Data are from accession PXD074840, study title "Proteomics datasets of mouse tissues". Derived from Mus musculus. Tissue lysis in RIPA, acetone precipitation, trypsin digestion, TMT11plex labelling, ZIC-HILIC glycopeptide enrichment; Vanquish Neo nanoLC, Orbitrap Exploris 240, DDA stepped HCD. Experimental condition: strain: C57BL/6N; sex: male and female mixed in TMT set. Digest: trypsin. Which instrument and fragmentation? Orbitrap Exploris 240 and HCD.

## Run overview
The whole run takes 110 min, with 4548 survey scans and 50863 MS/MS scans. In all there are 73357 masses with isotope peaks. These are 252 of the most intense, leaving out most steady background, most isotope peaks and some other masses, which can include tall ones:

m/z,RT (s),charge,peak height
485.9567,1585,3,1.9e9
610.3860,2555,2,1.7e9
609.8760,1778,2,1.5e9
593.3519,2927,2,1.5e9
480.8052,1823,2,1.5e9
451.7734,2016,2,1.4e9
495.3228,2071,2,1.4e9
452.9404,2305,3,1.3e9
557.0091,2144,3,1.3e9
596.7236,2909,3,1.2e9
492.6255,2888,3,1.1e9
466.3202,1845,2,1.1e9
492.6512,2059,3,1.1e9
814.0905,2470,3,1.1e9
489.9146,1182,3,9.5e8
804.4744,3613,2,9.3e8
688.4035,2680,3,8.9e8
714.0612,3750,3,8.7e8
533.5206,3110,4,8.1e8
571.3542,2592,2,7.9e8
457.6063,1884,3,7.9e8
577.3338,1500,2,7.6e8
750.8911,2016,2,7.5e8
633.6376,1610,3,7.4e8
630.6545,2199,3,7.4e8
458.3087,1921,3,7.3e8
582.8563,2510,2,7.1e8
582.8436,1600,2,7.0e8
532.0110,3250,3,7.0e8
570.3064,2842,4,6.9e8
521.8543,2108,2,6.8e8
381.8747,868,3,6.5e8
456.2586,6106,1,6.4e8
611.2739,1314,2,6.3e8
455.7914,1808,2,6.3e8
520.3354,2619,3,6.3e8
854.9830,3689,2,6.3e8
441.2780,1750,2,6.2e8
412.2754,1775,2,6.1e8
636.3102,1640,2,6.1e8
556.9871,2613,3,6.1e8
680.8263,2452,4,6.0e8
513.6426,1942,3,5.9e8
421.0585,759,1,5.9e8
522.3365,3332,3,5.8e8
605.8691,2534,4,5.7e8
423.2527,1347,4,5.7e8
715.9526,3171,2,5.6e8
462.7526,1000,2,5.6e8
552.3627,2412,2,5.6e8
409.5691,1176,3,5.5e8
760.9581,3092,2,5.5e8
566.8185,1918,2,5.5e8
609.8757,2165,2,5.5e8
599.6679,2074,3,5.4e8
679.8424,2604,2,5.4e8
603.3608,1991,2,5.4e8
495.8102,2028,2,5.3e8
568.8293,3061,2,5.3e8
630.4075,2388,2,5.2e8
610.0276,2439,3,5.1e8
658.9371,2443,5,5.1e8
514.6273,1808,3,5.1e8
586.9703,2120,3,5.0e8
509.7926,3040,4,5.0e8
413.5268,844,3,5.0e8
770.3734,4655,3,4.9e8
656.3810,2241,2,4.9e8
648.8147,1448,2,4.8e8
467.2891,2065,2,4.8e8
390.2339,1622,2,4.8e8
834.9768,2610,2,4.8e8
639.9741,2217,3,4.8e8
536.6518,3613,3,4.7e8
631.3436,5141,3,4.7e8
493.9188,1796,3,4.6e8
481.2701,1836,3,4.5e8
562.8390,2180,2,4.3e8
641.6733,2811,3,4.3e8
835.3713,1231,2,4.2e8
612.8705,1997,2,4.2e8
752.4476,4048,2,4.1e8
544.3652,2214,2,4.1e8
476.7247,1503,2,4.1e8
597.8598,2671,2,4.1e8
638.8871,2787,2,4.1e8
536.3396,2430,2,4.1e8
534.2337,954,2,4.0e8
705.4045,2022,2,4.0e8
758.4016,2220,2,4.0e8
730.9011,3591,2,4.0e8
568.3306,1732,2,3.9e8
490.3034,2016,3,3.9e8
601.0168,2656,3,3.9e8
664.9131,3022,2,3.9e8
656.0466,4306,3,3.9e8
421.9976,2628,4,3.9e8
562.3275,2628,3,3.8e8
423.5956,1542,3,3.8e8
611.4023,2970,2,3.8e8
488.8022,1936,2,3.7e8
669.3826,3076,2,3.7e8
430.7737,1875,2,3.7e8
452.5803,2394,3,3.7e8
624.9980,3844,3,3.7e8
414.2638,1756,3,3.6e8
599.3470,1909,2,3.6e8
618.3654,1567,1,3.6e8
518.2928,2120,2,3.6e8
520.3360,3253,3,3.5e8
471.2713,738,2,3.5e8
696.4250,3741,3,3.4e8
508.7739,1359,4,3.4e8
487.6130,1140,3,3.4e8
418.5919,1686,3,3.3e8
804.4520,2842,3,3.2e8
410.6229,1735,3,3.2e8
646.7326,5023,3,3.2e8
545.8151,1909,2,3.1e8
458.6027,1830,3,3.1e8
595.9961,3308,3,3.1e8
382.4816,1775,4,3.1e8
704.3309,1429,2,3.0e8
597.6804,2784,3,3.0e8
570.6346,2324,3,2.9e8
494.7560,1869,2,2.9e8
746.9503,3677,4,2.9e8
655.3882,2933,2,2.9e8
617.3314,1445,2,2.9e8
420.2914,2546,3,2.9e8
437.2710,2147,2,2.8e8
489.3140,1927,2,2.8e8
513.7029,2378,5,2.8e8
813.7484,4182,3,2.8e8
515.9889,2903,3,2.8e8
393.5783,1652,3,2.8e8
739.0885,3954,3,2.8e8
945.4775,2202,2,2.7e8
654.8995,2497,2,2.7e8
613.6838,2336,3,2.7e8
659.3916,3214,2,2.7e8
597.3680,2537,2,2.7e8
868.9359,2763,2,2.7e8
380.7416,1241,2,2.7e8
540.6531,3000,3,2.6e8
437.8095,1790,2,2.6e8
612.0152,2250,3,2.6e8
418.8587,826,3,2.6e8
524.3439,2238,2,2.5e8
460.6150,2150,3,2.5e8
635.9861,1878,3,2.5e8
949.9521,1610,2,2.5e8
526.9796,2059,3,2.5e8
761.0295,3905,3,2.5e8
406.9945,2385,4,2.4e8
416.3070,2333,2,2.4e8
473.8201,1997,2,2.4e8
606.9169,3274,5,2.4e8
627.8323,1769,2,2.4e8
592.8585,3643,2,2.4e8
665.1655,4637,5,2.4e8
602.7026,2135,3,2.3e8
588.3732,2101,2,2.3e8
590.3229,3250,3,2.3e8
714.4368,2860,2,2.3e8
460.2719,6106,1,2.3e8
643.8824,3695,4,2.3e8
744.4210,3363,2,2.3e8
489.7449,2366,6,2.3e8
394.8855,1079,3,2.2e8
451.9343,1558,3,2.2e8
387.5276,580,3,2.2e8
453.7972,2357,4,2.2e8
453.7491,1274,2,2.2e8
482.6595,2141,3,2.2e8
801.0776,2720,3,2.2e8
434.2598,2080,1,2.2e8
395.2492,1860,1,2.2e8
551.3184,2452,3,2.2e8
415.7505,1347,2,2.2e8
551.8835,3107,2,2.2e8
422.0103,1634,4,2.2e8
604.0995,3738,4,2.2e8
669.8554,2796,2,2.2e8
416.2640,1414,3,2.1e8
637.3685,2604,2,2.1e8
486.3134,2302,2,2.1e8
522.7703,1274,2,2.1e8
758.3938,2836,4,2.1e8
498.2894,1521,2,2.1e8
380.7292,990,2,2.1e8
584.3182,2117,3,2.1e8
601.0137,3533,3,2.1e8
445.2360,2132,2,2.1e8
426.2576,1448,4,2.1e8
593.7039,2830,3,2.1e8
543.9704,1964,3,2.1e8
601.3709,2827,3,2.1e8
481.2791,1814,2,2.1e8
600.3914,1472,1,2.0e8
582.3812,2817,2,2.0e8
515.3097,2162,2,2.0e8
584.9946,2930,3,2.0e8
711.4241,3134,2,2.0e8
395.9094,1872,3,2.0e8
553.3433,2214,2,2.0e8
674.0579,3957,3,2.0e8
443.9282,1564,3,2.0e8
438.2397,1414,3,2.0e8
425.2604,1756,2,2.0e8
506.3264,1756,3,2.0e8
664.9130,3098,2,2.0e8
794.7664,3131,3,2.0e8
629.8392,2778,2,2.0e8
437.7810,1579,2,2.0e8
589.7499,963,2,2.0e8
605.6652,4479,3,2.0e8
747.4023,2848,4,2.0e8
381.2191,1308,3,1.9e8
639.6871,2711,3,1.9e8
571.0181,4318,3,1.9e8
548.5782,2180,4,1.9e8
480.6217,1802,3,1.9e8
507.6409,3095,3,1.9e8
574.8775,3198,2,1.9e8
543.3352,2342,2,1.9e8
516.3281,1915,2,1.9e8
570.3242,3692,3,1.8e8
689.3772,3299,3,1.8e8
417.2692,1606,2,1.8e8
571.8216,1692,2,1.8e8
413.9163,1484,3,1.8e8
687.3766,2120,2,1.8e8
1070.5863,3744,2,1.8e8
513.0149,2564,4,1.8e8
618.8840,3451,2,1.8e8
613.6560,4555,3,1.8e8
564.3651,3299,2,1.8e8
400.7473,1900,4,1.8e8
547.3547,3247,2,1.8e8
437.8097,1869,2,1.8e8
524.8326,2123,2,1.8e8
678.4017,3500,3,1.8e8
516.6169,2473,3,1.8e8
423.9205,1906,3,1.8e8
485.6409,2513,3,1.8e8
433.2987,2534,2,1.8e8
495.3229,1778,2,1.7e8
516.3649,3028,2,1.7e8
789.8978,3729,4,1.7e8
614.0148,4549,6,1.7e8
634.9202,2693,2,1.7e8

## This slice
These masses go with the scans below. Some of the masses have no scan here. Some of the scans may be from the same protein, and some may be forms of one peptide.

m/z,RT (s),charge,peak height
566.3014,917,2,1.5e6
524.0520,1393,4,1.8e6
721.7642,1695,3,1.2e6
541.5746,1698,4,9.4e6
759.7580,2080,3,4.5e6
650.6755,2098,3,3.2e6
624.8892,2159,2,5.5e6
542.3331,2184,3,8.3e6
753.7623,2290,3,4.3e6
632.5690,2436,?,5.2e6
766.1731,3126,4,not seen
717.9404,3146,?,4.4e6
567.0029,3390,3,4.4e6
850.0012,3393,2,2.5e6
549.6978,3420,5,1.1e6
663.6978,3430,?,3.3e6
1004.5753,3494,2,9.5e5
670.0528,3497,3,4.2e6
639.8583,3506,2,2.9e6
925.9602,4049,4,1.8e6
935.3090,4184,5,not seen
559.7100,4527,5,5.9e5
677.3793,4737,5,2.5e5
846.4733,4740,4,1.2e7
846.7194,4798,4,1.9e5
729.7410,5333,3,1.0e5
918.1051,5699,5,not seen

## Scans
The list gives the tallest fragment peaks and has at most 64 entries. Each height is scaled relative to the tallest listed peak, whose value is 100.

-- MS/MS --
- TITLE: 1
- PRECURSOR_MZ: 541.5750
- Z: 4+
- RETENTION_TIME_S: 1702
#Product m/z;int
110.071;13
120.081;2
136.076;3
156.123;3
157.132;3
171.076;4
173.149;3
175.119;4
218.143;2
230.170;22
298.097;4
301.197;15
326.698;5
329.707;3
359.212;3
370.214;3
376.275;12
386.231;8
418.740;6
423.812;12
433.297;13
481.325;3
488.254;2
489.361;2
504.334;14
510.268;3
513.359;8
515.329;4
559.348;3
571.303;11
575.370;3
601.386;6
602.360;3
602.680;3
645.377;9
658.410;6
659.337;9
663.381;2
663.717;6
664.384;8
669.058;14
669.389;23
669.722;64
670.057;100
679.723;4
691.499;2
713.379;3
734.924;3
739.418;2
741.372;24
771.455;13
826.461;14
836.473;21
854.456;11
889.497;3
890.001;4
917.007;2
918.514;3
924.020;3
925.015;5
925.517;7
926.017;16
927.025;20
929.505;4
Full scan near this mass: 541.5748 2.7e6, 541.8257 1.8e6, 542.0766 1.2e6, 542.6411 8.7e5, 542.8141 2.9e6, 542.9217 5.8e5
Fragment matches:
376.275  y1 +K(tmt)
489.361  y2 +L
423.812  y3 2+ +K(tmt)
481.325  y4 2+ +D
559.348  y9 3+
602.360  y10 3+ +E
359.212  b1 +(tmt)-E
488.254  b2 +E
659.337  b8 2+
230.170  intact tag
Proposed sequence: (tmt)-EENK(tmt)GGEDK(tmt)LK(tmt)
Posterior probability: 90%
Other candidates: none close
Protein: 14-3-3 protein epsilon (Ywhae, P62259)

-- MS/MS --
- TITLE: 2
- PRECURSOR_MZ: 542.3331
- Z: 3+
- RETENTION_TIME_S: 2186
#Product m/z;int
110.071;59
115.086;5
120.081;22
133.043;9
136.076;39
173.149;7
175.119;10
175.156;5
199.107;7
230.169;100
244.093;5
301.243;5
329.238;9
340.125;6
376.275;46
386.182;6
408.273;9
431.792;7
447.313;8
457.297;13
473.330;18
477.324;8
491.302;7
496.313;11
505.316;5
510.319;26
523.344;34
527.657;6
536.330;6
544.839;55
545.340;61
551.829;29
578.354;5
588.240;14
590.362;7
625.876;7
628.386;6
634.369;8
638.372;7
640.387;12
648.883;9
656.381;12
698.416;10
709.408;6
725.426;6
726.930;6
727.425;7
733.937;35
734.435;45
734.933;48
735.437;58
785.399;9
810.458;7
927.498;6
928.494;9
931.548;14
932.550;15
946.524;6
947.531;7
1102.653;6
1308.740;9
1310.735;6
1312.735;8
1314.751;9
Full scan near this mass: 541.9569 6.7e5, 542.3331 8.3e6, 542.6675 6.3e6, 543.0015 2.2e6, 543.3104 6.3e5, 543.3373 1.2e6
Fragment matches:
376.275  y1 +K(tmt)
523.344  y2 +F
638.372  y3 +D
709.408  y4 +A
810.458  y5 +T
648.883  y7 2+ +K(tmt)E
329.238  b1 +(tmt)-V
408.273  b3 2+ +K(tmt)E
1102.653  b6 +TAD
551.829  b6 2+
301.243  a1
536.330  precursor-H2O 3+
120.081  imm F
230.169  intact tag
Proposed sequence: (tmt)-VK(tmt)ETADFK(tmt)
Posterior probability: 99%
Other candidates: none close
Protein: Filamin-A (Flna, Q8BTM8)

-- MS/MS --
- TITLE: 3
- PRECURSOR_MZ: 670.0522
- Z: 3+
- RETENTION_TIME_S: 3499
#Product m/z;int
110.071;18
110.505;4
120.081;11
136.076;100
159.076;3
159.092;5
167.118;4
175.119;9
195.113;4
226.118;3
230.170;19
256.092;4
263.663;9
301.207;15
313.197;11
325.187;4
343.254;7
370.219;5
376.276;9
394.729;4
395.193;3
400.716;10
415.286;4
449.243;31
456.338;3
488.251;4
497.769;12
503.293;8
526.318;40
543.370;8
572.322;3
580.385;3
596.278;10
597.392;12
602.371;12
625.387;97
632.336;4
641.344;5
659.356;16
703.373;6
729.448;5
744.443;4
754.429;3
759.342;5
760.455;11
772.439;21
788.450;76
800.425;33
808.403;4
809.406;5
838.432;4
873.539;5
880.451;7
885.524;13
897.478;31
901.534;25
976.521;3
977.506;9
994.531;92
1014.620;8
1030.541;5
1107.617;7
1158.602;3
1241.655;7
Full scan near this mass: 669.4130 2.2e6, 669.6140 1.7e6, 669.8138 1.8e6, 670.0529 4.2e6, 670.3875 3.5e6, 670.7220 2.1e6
Fragment matches:
175.119  y1 +R
503.293  y4 +QLS
632.336  y5 +E
703.373  y6 +A
800.425  y7 +P
400.716  y7 2+
897.478  y8 +P
449.243  y8 2+
994.531  y9 +P
497.769  y9 2+
1107.617  y10 +L
301.207  b1 +(tmt)-A
526.318  b3 +PQ
625.387  b4 +V
788.450  b5 +Y
901.534  b6 +I
1014.620  b7 +L
880.451  y8-NH3
976.521  y9-H2O
977.506  y9-NH3
597.392  a4
760.455  a5
873.539  a6
167.118  PP-CO internal
195.113  PP internal
226.118  PQ internal
325.187  PQV internal
395.193  PPAE internal
488.251  PQVY internal
136.076  imm Y
230.170  intact tag
Proposed sequence: (tmt)-APQVYILPPPAEQLSR
Posterior probability: 99%
Other candidates: none close
Protein: MAb 110 heavy chain (HC, A0A0F7QZE4)

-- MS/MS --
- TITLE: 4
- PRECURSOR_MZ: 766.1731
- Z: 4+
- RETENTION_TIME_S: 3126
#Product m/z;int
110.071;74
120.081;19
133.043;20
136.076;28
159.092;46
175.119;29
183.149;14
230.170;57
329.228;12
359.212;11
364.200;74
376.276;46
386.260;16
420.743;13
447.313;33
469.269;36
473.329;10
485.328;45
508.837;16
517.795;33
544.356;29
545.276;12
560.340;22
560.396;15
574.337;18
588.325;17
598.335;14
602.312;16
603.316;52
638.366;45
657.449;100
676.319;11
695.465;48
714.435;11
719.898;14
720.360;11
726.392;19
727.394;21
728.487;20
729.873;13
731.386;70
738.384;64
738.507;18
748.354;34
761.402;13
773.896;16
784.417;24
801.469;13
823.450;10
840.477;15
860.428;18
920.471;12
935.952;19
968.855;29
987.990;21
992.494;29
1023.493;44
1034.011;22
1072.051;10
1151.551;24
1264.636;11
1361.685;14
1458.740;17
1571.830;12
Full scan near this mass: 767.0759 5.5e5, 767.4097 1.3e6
Fragment matches:
376.276  y1 +K(tmt)
508.837  y4 2+ +PWK(tmt)
544.356  y5 2+ +A
545.276  b3 +(tmt)-DAE
676.319  b4 +M
773.896  b10 2+
987.990  b14 2+
159.092  imm W
230.170  intact tag
Proposed sequence: (tmt)-DAEMPATEK(tmt)DLAEDAPWK(tmt)K(tmt)
Posterior probability: 90%
Other candidates: none close
Protein: Filamin-A (Flna, Q8BTM8)

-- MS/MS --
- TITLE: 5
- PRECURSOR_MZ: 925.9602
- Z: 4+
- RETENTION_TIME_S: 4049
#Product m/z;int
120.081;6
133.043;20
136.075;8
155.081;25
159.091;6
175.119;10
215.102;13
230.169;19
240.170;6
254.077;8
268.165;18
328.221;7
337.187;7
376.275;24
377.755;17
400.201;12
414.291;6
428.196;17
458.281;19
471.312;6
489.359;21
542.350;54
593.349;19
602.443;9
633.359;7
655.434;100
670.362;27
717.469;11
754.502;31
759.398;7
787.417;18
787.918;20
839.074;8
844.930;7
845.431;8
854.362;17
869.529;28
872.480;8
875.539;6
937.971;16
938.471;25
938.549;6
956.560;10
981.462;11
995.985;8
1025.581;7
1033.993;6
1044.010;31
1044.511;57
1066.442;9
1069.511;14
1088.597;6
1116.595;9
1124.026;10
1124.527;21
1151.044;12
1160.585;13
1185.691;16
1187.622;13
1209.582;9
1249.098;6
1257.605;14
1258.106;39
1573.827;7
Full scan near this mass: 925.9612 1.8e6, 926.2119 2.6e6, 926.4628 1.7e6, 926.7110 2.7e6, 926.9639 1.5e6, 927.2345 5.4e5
Fragment matches:
175.119  y1 +R
670.362  y6
1185.691  y9 +ASK(tmt)
593.349  y9 2+
1573.827  y12 +SWD
787.417  y12 2+
844.930  y13 2+ +D
937.971  y14 2+ +W
1044.010  y16 2+ +PD
1124.026  y17 2+ +C(cam)
1257.605  y20 2+ +PGL
414.291  b2 +(tmt)-AL
471.312  b3 +G
542.350  b4 +A
655.434  b5 +L
754.502  b6 +V
869.529  b7 +D
956.560  b8 +S
1116.595  b9 +C(cam)
1187.622  b10 +A
1249.098  y20-NH3 2+
938.549  b8-H2O
1088.597  a9
155.081  PG internal
215.102  VD internal
268.165  PGL internal
428.196  PGLC(cam) internal
133.043  imm C(cam)
159.091  imm W
230.169  intact tag
787.918  y12 2+ isotope
845.431  y13 2+ isotope
938.471  y14 2+ isotope
1044.511  y16 2+ isotope
1124.527  y17 2+ isotope
1258.106  y20 2+ isotope
Proposed sequence: (tmt)-ALGALVDSC(cam)APGLC(cam)PDWDSWDASK(tmt)PVNNAR
Posterior probability: 99%
Other candidates: none close
Protein: Filamin-A (Flna, Q8BTM8)

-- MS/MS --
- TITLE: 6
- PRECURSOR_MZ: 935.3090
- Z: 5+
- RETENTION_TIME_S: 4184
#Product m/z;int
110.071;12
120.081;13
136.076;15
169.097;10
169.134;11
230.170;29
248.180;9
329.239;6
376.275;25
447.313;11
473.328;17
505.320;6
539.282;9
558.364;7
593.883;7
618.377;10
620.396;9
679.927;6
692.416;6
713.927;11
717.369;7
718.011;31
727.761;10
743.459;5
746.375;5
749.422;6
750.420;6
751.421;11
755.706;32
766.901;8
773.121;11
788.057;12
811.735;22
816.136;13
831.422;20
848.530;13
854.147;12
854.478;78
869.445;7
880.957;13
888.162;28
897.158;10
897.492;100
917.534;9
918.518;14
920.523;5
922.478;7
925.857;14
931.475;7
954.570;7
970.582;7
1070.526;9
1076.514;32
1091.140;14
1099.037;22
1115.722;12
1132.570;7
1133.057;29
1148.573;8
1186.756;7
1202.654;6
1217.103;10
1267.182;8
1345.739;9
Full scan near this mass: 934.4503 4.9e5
Fragment matches:
376.275  y1 +K(tmt)
1115.722  y6
558.364  y6 2+
1186.756  y7 +A
593.883  y7 2+
743.459  y10 2+ +EAV
848.530  y12 2+ +PL
970.582  y14 2+ +PF
1091.140  y17 2+ +PGS
727.761  y17 3+
717.369  b10 2+
766.901  b11 2+ +V
831.422  b12 2+ +E
880.957  b13 2+ +V
931.475  b14 2+ +T
1070.526  b16 2+ +YD
1099.037  b17 2+ +G
1148.573  b18 2+ +V
922.478  b14-H2O 2+
120.081  imm F
136.076  imm Y
230.170  intact tag
Proposed sequence: (tmt)-FVPREEGPYEVEVTYDGVPVPGSPFPLEAVAPTK(tmt)PSK(tmt)
Posterior probability: 90%
Other candidates: none close
Protein: Filamin-A (Flna, Q8BTM8)

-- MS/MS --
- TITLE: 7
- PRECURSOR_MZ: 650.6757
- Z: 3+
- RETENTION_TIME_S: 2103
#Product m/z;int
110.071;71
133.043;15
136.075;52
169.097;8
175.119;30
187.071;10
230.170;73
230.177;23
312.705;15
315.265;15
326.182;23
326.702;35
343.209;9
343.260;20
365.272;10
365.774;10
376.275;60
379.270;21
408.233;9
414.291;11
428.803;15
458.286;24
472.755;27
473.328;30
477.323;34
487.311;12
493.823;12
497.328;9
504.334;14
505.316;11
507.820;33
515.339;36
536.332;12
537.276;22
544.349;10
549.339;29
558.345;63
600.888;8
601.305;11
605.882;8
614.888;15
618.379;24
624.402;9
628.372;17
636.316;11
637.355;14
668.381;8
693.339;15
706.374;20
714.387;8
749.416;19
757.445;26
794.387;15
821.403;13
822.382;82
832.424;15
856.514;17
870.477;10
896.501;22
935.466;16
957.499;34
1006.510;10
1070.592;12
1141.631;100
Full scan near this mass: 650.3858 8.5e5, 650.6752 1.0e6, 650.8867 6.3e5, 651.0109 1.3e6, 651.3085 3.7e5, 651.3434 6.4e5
Fragment matches:
376.275  y1 +K(tmt)
504.334  y2 +Q
618.379  y3 +N
749.416  y4 +M
1006.510  y6 +EQ
414.291  b2 +(tmt)-AI
515.339  b3 +T
326.702  b4 2+ +H
408.233  b5 2+ +Y
472.755  b6 2+ +E
537.276  b7 2+ +E
601.305  b8 2+ +Q
487.311  y2-NH3
497.328  b3-H2O
110.071  imm H
136.075  imm Y
230.170  intact tag
Proposed sequence: (tmt)-AITHYEEQMNQK(tmt)
Posterior probability: 99%
Other candidates: none close
Protein: Guanylate-binding protein 2 (Gbp2, Q9Z0E6)

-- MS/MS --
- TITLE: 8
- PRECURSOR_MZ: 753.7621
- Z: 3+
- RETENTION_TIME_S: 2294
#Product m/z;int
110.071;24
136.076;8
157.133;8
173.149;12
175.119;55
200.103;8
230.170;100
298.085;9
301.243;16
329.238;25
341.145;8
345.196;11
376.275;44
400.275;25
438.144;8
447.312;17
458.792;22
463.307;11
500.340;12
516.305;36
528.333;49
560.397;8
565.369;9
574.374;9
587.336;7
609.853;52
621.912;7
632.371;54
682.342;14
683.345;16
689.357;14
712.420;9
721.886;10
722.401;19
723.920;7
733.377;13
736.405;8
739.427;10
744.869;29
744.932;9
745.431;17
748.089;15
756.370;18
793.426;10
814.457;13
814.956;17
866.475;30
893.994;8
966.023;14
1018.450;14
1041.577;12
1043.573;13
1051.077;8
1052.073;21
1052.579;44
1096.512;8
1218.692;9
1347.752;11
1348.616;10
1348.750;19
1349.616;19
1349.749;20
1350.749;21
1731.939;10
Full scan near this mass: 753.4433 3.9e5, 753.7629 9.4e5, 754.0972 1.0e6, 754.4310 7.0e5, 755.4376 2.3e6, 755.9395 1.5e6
Fragment matches:
175.119  y1 +R
632.371  y6
1218.692  y9 +NK(tmt)D
609.853  y9 2+
1731.939  y14
866.475  y14 2+
966.023  y16 2+ +AQ
329.238  b1 +(tmt)-V
400.275  b2 +A
528.333  b3 +Q
712.420  b5 +PS
1041.577  b8 +ITD
814.457  b11 2+ +NK(tmt)D
301.243  a1
500.340  a3
748.089  precursor-NH3 3+
587.336  DNK(tmt) internal
230.170  intact tag
814.956  b11 2+ isotope
Proposed sequence: (tmt)-VAQPSITDNK(tmt)DGTVTVR
Posterior probability: 90%
Other candidates: none close
Protein: Filamin-A (Flna, Q8BTM8)

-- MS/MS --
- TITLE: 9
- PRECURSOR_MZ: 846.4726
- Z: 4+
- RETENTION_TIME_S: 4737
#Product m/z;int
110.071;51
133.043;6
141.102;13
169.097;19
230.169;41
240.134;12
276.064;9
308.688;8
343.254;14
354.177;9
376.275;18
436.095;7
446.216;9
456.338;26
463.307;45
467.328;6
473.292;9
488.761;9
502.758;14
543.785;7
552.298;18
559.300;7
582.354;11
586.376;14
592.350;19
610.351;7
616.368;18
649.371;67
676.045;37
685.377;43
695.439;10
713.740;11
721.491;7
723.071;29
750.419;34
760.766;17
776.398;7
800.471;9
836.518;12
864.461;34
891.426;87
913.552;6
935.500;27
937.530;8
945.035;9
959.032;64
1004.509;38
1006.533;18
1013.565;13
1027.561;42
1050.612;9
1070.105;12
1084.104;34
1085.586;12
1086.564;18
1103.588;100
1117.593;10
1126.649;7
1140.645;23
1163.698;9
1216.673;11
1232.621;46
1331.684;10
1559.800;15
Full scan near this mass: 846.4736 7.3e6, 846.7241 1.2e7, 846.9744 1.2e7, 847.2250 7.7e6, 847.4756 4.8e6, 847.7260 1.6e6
Fragment matches:
376.275  y1 +K(tmt)
463.307  y2 +S
592.350  y3 +E
649.371  y4 +G
750.419  y5 +T
864.461  y6 +N
935.500  y7 +A
1006.533  y8 +A
1103.588  y9 +P
552.298  y9 2+
1216.673  y10 +I
343.254  b1 +(tmt)-L
456.338  b2 +I
616.368  b3 +C(cam)
776.398  b4 +C(cam)
891.426  b5 +D
1004.509  b6 +I
1117.593  b7 +L
1232.621  b8 +D
1331.684  b9 +V
1559.800  b11 +LD
959.032  b12 2+ +K(tmt)
1027.561  b13 2+ +H
685.377  b13 3+
1084.104  b14 2+ +L
723.071  b14 3+
1140.645  b15 2+ +I
760.766  b15 3+
1085.586  y9-H2O
1086.564  y9-NH3
543.785  y9-NH3 2+
141.102  PA-CO internal
169.097  PA internal
240.134  PAA internal
276.064  C(cam)D internal
354.177  PAAN internal
436.095  C(cam)C(cam)D internal
473.292  DK(tmt) internal
586.376  LDK(tmt) internal
610.351  DK(tmt)H internal
721.491  K(tmt)HLI internal
110.071  imm H
133.043  imm C(cam)
230.169  intact tag
Proposed sequence: (tmt)-LIC(cam)C(cam)DILDVLDK(tmt)HLIPAANTGESK(tmt)
Posterior probability: 99%
Other candidates: none close
Protein: 14-3-3 protein epsilon (Ywhae, P62259)

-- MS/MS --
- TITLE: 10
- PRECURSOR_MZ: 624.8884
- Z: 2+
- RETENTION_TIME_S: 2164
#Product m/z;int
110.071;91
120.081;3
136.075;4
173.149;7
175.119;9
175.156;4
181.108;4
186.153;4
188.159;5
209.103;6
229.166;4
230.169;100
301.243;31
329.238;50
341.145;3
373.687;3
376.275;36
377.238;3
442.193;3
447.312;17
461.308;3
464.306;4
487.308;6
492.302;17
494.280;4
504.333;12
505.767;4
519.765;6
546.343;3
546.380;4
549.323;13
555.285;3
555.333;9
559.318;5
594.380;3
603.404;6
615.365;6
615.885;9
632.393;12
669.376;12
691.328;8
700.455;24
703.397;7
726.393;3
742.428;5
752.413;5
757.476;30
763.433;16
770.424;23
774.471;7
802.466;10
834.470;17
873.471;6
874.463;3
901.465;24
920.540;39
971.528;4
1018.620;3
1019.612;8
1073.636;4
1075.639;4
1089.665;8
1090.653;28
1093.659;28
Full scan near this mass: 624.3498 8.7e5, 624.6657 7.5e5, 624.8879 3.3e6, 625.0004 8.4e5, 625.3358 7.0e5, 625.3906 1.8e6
Fragment matches:
376.275  y1 +K(tmt)
447.312  y2 +A
546.380  y3 +V
603.404  y4 +G
700.455  y5 +P
757.476  y6 +G
920.540  y7 +Y
329.238  b1 +(tmt)-V
492.302  b2 +Y
549.323  b3 +G
703.397  b5 +PG
802.466  b6 +V
301.243  a1
464.306  a2
774.471  a6
615.885  precursor-H2O 2+
136.075  imm Y
230.169  intact tag
Proposed sequence: (tmt)-VYGPGVAK(tmt)
Posterior probability: 99%
Other candidates: none close
Protein: Filamin-A (Flna, Q8BTM8)

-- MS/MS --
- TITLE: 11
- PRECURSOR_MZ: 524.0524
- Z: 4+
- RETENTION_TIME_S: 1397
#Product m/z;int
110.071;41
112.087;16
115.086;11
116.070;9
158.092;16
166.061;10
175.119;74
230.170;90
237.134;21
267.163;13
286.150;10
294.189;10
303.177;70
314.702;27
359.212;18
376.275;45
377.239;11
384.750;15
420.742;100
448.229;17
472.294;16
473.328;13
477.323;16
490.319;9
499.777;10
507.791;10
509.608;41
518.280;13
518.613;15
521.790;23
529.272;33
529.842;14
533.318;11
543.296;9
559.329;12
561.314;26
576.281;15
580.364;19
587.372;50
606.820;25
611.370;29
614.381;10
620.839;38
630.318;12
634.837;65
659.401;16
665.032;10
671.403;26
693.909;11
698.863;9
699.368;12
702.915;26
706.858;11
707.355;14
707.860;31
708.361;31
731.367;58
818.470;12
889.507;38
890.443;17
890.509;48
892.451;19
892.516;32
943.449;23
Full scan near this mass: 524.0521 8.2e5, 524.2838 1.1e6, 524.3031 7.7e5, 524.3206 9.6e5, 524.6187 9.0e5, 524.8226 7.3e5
Fragment matches:
376.275  y1 +K(tmt)
490.319  y2 +N
587.372  y3 +P
294.189  y3 2+
529.842  y5 2+ +NK(tmt)
580.364  y6 2+ +T
659.401  y8 2+ +GT
702.915  y9 2+ +S
237.134  b2 +VH
448.229  b5 +GPG
561.314  b6 +I
693.909  y9-H2O 2+
533.318  a6
110.071  imm H
230.170  intact tag
Proposed sequence: VHGPGIQSGTTNK(tmt)PNK(tmt)
Posterior probability: 99%
Other candidates: none close
Protein: Filamin-A (Flna, Q8BTM8)

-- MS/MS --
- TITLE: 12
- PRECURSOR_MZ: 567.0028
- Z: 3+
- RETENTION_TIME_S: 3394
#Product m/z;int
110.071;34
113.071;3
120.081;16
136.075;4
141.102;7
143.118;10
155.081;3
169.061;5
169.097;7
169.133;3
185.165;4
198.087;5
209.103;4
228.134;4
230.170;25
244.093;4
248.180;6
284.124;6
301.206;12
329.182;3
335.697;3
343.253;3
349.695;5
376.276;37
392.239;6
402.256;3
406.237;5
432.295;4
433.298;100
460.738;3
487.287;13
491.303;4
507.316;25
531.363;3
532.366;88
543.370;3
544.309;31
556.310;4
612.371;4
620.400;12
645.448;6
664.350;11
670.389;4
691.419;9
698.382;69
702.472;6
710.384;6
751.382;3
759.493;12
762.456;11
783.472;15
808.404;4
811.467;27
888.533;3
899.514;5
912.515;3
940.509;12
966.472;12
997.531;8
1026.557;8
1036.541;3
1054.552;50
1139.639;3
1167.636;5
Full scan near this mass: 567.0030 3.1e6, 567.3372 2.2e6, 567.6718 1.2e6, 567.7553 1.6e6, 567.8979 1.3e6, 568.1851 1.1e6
Fragment matches:
376.276  y1 +K(tmt)
433.298  y2 +G
532.366  y3 +V
645.448  y4 +I
702.472  y5 +G
759.493  y6 +G
888.533  y7 +E
301.206  b1 +(tmt)-A
487.287  b2 +W
544.309  b3 +G
698.382  b5 +PG
811.467  b6 +L
940.509  b7 +E
997.531  b8 +G
1054.552  b9 +G
1167.636  b10 +I
1036.541  b9-H2O
670.389  a5
783.472  a6
912.515  a7
1026.557  a9
1139.639  a10
155.081  GP internal
228.134  GGI internal
244.093  EGG internal
230.170  intact tag
Proposed sequence: (tmt)-AWGPGLEGGIVGK(tmt)
Posterior probability: 99%
Other candidates: none close
Protein: Filamin-A (Flna, Q8BTM8)

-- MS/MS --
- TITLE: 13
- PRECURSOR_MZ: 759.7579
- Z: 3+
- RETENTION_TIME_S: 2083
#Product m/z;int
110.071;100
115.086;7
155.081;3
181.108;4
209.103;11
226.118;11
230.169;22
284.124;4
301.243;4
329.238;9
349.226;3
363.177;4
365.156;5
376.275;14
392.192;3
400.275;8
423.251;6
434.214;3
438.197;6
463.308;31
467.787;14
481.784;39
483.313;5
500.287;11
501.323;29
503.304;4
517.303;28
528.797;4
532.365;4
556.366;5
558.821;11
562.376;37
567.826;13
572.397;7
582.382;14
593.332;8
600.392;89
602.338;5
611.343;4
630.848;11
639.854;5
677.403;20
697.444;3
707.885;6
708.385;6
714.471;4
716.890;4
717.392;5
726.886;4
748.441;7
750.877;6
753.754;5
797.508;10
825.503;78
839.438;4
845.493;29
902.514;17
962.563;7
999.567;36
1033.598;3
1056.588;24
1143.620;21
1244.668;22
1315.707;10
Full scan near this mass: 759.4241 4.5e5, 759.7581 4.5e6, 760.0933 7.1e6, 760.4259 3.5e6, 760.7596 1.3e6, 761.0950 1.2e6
Fragment matches:
376.275  y1 +K(tmt)
463.308  y2 +S
562.376  y3 +V
677.403  y4 +D
748.441  y5 +A
845.493  y6 +P
423.251  y6 2+
902.514  y7 +G
999.567  y8 +P
500.287  y8 2+
1056.588  y9 +G
528.797  y9 2+
1143.620  y10 +S
1244.668  y11 +T
1315.707  y12 +A
726.886  y13 2+ +H
839.438  y15 2+ +PQ
329.238  b1 +(tmt)-V
400.275  b2 +A
501.323  b3 +T
600.392  b4 +V
697.444  b5 +P
825.503  b6 +Q
962.563  b7 +H
481.784  b7 2+
1033.598  b8 +A
517.303  b8 2+
567.826  b9 2+ +T
611.343  b10 2+ +S
639.854  b11 2+ +G
716.890  b13 2+ +PG
483.313  b3-H2O
582.382  b4-H2O
558.821  b9-H2O 2+
602.338  b10-H2O 2+
630.848  b11-H2O 2+
707.885  b13-H2O 2+
301.243  a1
572.397  a4
797.508  a6
753.754  precursor-H2O 3+
155.081  GP internal
181.108  HA-CO internal
209.103  HA internal
226.118  PQ internal
284.124  PAD internal
363.177  PQH internal
434.214  PQHA internal
438.197  PGPAD internal
110.071  imm H
230.169  intact tag
708.385  b13-H2O 2+ isotope
717.392  b13 2+ isotope
Proposed sequence: (tmt)-VATVPQHATSGPGPADVSK(tmt)
Posterior probability: 99%
Other candidates: none close
Protein: Filamin-A (Flna, Q8BTM8)

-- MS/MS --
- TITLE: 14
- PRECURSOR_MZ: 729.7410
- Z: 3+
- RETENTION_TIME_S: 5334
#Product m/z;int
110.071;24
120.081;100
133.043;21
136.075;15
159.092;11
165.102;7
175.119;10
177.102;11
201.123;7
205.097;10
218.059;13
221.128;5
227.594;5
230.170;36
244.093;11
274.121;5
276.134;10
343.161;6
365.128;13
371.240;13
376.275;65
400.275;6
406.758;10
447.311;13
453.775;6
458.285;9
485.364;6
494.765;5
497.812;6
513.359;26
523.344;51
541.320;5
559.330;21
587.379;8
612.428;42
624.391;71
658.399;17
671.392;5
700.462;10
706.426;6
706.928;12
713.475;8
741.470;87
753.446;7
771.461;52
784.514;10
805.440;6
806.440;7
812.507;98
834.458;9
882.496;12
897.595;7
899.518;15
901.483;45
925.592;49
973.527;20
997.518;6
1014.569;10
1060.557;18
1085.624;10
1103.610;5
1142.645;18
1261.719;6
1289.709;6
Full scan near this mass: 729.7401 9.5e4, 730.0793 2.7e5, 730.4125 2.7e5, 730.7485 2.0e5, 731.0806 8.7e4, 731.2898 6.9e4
Fragment matches:
175.119  y1 +R
805.440  y6
973.527  y8 +PA
1060.557  y9 +S
458.285  b2 +(tmt)-EV
559.330  b3 +T
658.399  b4 +V
901.483  b6 +QD
1014.569  b7 +L
806.440  y14-NH3 2+
541.320  b3-H2O
159.092  imm W
230.170  intact tag
Proposed sequence: (tmt)-EVTVQDLLSPASIWLMR
Posterior probability: 90%
Other candidates: none close
Protein: UDP-glucuronosyltransferase 1A1 (Ugt1a1, Q63886)

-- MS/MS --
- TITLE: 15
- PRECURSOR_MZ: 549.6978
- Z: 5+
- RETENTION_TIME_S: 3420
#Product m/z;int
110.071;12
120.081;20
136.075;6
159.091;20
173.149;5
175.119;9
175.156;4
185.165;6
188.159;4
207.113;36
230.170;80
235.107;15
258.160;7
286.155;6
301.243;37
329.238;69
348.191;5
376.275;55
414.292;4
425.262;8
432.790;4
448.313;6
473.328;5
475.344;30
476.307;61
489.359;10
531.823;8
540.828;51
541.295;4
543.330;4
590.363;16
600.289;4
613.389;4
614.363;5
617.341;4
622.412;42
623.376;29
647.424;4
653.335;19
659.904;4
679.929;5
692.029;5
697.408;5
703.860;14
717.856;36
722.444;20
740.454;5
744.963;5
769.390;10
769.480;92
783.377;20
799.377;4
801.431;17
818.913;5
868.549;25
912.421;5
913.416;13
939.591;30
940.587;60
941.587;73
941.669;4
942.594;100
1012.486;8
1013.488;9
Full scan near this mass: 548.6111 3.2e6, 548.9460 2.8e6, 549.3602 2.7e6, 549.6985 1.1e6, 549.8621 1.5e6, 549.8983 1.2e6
Fragment matches:
376.275  y1 +K(tmt)
432.790  y3 2+ +MK(tmt)
476.307  y4 2+ +S
540.828  y5 2+ +E
590.363  y6 2+ +V
692.029  y13 3+
414.292  b2 +(tmt)-LA
543.330  b3 +E
653.335  b9 2+
717.856  b10 2+ +E
783.377  b11 2+ +M
531.823  y5-H2O 2+
136.075  imm Y
230.170  intact tag
Proposed sequence: (tmt)-LAEQAERYDEMVESMK(tmt)K(tmt)
Posterior probability: 99%
Other candidates: none close
Protein: 14-3-3 protein epsilon (Ywhae, P62259)

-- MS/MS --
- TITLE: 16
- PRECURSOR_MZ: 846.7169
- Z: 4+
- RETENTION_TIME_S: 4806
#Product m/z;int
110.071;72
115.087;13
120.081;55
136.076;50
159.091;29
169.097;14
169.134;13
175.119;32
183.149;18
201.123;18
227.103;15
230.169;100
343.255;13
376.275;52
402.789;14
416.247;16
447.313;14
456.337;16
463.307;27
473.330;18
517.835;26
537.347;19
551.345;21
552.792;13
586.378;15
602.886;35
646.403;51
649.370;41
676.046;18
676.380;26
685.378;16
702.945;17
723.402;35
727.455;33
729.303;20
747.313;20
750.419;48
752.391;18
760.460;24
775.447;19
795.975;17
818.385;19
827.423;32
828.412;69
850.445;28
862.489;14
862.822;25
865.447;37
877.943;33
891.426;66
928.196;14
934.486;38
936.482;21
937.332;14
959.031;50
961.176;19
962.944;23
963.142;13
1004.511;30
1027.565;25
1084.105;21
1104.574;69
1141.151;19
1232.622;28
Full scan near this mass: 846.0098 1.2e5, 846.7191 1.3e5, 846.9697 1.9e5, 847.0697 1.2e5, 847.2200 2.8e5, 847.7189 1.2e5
Compared with scan 9, this peptide measures about 0.98 Da heavier. The peaks in common include that scan's b12 2+, b13 2+, b13 3+, b14 2+, y1, y2, y4 and y5. Shifted by that mass, divided by the ion's charge: scan 9's y6 to 865.447, y7 to 936.482, y9 to 1104.574, y9 2+ to 552.792.
Fragment matches:
376.275  y1 +K(tmt)
463.307  y2 +S
649.370  y4 +GE
750.419  y5 +T
865.447  y6 +N(deam)
936.482  y7 +A
1104.574  y9 +PA
552.792  y9 2+
343.255  b1 +(tmt)-L
456.337  b2 +I
891.426  b5 +C(cam)C(cam)D
1004.511  b6 +I
1232.622  b8 +LD
959.031  b12 2+
1027.565  b13 2+ +H
685.378  b13 3+
1084.105  b14 2+ +L
586.378  LDK(tmt) internal
110.071  imm H
230.169  intact tag
Proposed sequence: (tmt)-LIC(cam)C(cam)DILDVLDK(tmt)HLIPAAN(deam)TGESK(tmt)
Posterior probability: 99%
Other candidates: none close
Protein: 14-3-3 protein epsilon (Ywhae, P62259)

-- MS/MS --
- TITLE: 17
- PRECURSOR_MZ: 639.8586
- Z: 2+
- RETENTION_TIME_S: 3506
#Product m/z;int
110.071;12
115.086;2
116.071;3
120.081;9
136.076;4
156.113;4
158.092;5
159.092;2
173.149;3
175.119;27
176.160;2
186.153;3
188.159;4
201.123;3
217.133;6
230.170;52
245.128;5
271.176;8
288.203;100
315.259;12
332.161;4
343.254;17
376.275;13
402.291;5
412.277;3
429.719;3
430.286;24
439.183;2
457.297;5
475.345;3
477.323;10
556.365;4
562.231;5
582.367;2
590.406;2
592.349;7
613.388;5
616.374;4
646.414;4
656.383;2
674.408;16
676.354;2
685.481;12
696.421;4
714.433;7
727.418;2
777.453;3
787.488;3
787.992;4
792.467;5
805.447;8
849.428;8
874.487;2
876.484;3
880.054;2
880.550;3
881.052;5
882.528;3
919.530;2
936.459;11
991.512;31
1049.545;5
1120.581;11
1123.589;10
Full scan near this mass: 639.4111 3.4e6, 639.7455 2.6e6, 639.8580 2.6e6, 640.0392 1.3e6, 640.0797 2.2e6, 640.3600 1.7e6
Fragment matches:
175.119  y1 +R
288.203  y2 +I
849.428  y7
936.459  y8 +S
343.254  b1 +(tmt)-L
430.286  b2 +S
674.408  b4 +PF
805.447  b5 +M
876.484  b6 +A
991.512  b7 +D
158.092  y1-NH3
271.176  y2-NH3
412.277  b2-H2O
315.259  a1
402.291  a2
646.414  a4
777.453  a5
217.133  PF-CO internal
245.128  PF internal
332.161  SPF internal
562.231  PFMAD internal
120.081  imm F
230.170  intact tag
Proposed sequence: (tmt)-LSPFMADIR
Posterior probability: 99%
Other candidates: none close
Protein: Filamin-A (Flna, Q8BTM8)
Likely also present: (tmt)-ISPEAFK(tmt)PLVK(tmt) (3+), giving y1 376.275, y2 475.345, b4 656.383, y4 685.481, b5 727.418, b6 874.487

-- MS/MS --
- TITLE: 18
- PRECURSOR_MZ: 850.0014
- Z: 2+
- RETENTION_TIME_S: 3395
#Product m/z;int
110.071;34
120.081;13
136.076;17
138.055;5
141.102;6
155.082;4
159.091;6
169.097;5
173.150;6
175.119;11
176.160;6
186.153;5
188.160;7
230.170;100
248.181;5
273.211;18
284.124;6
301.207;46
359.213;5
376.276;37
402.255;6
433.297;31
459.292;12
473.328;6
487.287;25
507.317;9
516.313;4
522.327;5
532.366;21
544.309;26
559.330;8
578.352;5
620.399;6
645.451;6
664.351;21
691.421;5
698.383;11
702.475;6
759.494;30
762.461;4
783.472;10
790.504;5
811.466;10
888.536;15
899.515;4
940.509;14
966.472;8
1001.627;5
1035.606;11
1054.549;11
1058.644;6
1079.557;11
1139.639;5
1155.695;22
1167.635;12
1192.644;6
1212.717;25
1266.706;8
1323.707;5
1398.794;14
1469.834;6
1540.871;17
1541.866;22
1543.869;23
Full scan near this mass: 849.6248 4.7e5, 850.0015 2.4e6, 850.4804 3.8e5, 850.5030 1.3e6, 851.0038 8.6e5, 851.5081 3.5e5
Same neutral mass as scan 12, at another charge and at about the same time. Shared peaks include scan 12's b10, y1, y2, y3, y4, y5, y6 and y7.
Fragment matches:
376.276  y1 +K(tmt)
433.297  y2 +G
532.366  y3 +V
645.451  y4 +I
702.475  y5 +G
759.494  y6 +G
888.536  y7 +E
1001.627  y8 +L
1058.644  y9 +G
1155.695  y10 +P
578.352  y10 2+
1212.717  y11 +G
1398.794  y12 +W
301.207  b1 +(tmt)-A
487.287  b2 +W
544.309  b3 +G
698.383  b5 +PG
811.466  b6 +L
940.509  b7 +E
1054.549  b9 +GG
1167.635  b10 +I
1266.706  b11 +V
273.211  a1
459.292  a2
516.313  a3
783.472  a6
1139.639  a10
155.082  GP internal
159.091  imm W
230.170  intact tag
Proposed sequence: (tmt)-AWGPGLEGGIVGK(tmt)
Posterior probability: 99%
Other candidates: none close
Protein: Filamin-A (Flna, Q8BTM8)

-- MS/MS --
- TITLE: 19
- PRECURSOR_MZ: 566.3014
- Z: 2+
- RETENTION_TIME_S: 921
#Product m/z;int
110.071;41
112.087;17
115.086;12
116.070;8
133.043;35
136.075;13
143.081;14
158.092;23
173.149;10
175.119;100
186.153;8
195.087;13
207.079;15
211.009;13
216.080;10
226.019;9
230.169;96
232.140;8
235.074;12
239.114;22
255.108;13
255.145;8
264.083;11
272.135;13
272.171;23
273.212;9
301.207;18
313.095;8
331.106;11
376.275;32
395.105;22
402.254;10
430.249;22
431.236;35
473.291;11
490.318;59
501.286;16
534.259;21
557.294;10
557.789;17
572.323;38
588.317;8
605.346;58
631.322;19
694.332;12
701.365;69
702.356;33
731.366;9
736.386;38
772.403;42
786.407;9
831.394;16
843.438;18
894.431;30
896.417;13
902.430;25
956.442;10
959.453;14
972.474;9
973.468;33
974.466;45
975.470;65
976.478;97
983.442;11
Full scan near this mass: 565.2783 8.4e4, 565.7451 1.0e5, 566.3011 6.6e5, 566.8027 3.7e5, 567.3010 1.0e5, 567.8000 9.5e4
Fragment matches:
175.119  y1 +R
431.236  y4 +AAN
702.356  y7 +AAE
831.394  y8 +E
301.207  b1 +(tmt)-A
430.249  b2 +E
501.286  b3 +A
572.323  b4 +A
701.365  b5 +E
772.403  b6 +A
843.438  b7 +A
158.092  y1-NH3
272.135  y2-NH3
273.212  a1
402.254  a2
473.291  a3
557.294  precursor-H2O 2+
557.789  precursor-NH3 2+
112.087  imm R-NH3
230.169  intact tag
Proposed sequence: (tmt)-AEAAEAANR
Posterior probability: 99%
Other candidates: none close
Protein: Guanylate-binding protein 2 (Gbp2, Q9Z0E6) (or a close relative)

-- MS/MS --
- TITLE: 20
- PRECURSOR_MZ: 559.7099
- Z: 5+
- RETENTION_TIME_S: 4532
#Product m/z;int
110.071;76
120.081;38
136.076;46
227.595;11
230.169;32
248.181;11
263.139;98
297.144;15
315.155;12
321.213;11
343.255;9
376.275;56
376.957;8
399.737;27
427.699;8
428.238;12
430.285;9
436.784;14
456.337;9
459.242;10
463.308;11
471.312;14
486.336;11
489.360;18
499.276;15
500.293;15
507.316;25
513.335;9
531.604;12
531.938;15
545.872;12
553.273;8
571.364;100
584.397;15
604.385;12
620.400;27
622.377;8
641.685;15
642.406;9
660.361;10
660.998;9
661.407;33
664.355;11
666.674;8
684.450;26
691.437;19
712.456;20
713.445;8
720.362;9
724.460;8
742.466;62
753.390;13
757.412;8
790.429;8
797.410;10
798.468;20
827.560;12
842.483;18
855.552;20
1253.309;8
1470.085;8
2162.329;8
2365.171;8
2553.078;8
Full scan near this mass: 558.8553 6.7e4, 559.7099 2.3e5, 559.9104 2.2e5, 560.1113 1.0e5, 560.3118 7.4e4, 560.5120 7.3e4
Fragment matches:
376.275  y1 +K(tmt)
489.360  y2 +I
604.385  y3 +D
661.407  y4 +G
798.468  y5 +H
399.737  y5 2+
531.604  y11 3+
666.674  y14 3+ +EYI
343.255  b1 +(tmt)-I
456.337  b2 +L
571.364  b3 +D
684.450  b4 +I
110.071  imm H
136.076  imm Y
230.169  intact tag
531.938  y11 3+ isotope
Proposed sequence: (tmt)-ILDILEYIHEHEYVHGDIK(tmt)
Posterior probability: 99%
Other candidates: none close
Protein: Serine/threonine-protein kinase VRK1 (Vrk1, Q80X41)

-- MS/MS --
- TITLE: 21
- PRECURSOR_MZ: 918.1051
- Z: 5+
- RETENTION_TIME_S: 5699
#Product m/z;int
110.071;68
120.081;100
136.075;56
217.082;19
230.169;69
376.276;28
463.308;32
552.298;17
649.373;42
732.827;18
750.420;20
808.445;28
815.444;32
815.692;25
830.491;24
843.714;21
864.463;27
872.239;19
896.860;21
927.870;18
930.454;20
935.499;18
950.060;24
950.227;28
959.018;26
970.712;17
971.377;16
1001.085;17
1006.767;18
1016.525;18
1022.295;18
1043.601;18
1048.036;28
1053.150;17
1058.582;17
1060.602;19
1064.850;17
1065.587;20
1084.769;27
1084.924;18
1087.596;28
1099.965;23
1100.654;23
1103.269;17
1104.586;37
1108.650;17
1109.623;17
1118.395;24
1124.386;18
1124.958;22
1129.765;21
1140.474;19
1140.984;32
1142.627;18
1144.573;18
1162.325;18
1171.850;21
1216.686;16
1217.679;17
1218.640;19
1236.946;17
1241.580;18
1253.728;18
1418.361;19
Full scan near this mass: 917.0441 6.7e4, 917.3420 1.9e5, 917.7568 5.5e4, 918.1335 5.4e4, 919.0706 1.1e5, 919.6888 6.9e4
Against scan 9, this peptide measures about 1203.63 Da heavier. The peaks in common include that scan's y1, y2, y4, y5, y6, y7 and y9 2+.
Fragment matches:
376.276  y1 +K(tmt)
463.308  y2 +S
649.373  y4 +GE
750.420  y5 +T
864.463  y6 +N
935.499  y7 +A
552.298  y9 2+ +PA
830.491  b10 2+
1048.036  b13 2+ +C(cam)C(cam)D
1104.586  b14 2+ +I
1218.640  b16 2+ +LD
110.071  imm H
230.169  intact tag
Proposed sequence: (tmt)-QM(ox)VETELK(tmt)LIC(cam)C(cam)DILDVLDK(tmt)HLIPAANTGESK(tmt)
Posterior probability: 90%
Other candidates: none close
Protein: 14-3-3 protein epsilon (Ywhae, P62259)

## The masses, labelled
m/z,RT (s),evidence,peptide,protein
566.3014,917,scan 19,(tmt)-AEAAEAANR,Gbp2 (or a close relative)
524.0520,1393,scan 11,VHGPGIQSGTTNK(tmt)PNK(tmt),Flna
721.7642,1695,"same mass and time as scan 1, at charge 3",(tmt)-EENK(tmt)GGEDK(tmt)LK(tmt),Ywhae
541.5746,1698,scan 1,(tmt)-EENK(tmt)GGEDK(tmt)LK(tmt),Ywhae
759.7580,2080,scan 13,(tmt)-VATVPQHATSGPGPADVSK(tmt),Flna
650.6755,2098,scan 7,(tmt)-AITHYEEQMNQK(tmt),Gbp2
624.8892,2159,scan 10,(tmt)-VYGPGVAK(tmt),Flna
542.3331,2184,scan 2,(tmt)-VK(tmt)ETADFK(tmt),Flna
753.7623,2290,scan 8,(tmt)-VAQPSITDNK(tmt)DGTVTVR,Flna
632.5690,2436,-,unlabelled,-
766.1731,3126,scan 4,(tmt)-DAEMPATEK(tmt)DLAEDAPWK(tmt)K(tmt),Flna
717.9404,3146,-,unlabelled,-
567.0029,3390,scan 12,(tmt)-AWGPGLEGGIVGK(tmt),Flna
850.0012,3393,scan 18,(tmt)-AWGPGLEGGIVGK(tmt),Flna
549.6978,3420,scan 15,(tmt)-LAEQAERYDEMVESMK(tmt)K(tmt),Ywhae
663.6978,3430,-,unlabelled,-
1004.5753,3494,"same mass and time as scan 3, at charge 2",(tmt)-APQVYILPPPAEQLSR,MAb 110 heavy chain (A0A0F7QZE4)
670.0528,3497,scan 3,(tmt)-APQVYILPPPAEQLSR,MAb 110 heavy chain (A0A0F7QZE4)
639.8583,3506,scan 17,(tmt)-LSPFMADIR,Flna
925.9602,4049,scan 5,(tmt)-ALGALVDSC(cam)APGLC(cam)PDWDSWDASK(tmt)PVNNAR,Flna
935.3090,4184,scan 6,(tmt)-FVPREEGPYEVEVTYDGVPVPGSPFPLEAVAPTK(tmt)PSK(tmt),Flna
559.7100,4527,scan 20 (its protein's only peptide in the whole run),(tmt)-ILDILEYIHEHEYVHGDIK(tmt),Vrk1 (rests on one peptide)
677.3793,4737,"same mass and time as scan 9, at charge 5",(tmt)-LIC(cam)C(cam)DILDVLDK(tmt)HLIPAANTGESK(tmt),Ywhae
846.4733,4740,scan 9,(tmt)-LIC(cam)C(cam)DILDVLDK(tmt)HLIPAANTGESK(tmt),Ywhae
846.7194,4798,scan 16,(tmt)-LIC(cam)C(cam)DILDVLDK(tmt)HLIPAAN(deam)TGESK(tmt),Ywhae
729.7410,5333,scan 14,(tmt)-EVTVQDLLSPASIWLMR,Ugt1a1
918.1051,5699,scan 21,(tmt)-QM(ox)VETELK(tmt)LIC(cam)C(cam)DILDVLDK(tmt)HLIPAANTGESK(tmt),Ywhae

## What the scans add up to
- Scans 1, 9, 15, 16 and 21: 4 peptides of 14-3-3 protein epsilon (Ywhae, P62259). These scans cover residues 13-29, 70-80 and 87-118 of its 255 residues.
- Scans 2, 4, 5, 6, 8, 10, 11, 12, 13, 17 and 18: 10 peptides of Filamin-A (Flna, Q8BTM8). These scans cover residues 25-43, 197-226, 497-504, 581-593, 656-664, 774-781, 1033-1069, 1360-1375, 1815-1831 and 2541-2559 of its 2647 residues.
- Scans 7 and 19: 2 peptides of Guanylate-binding protein 2 (Gbp2, Q9Z0E6). These scans cover residues 329-340 and 494-502 of its 589 residues. 1 of the peptides could also come from a close relative.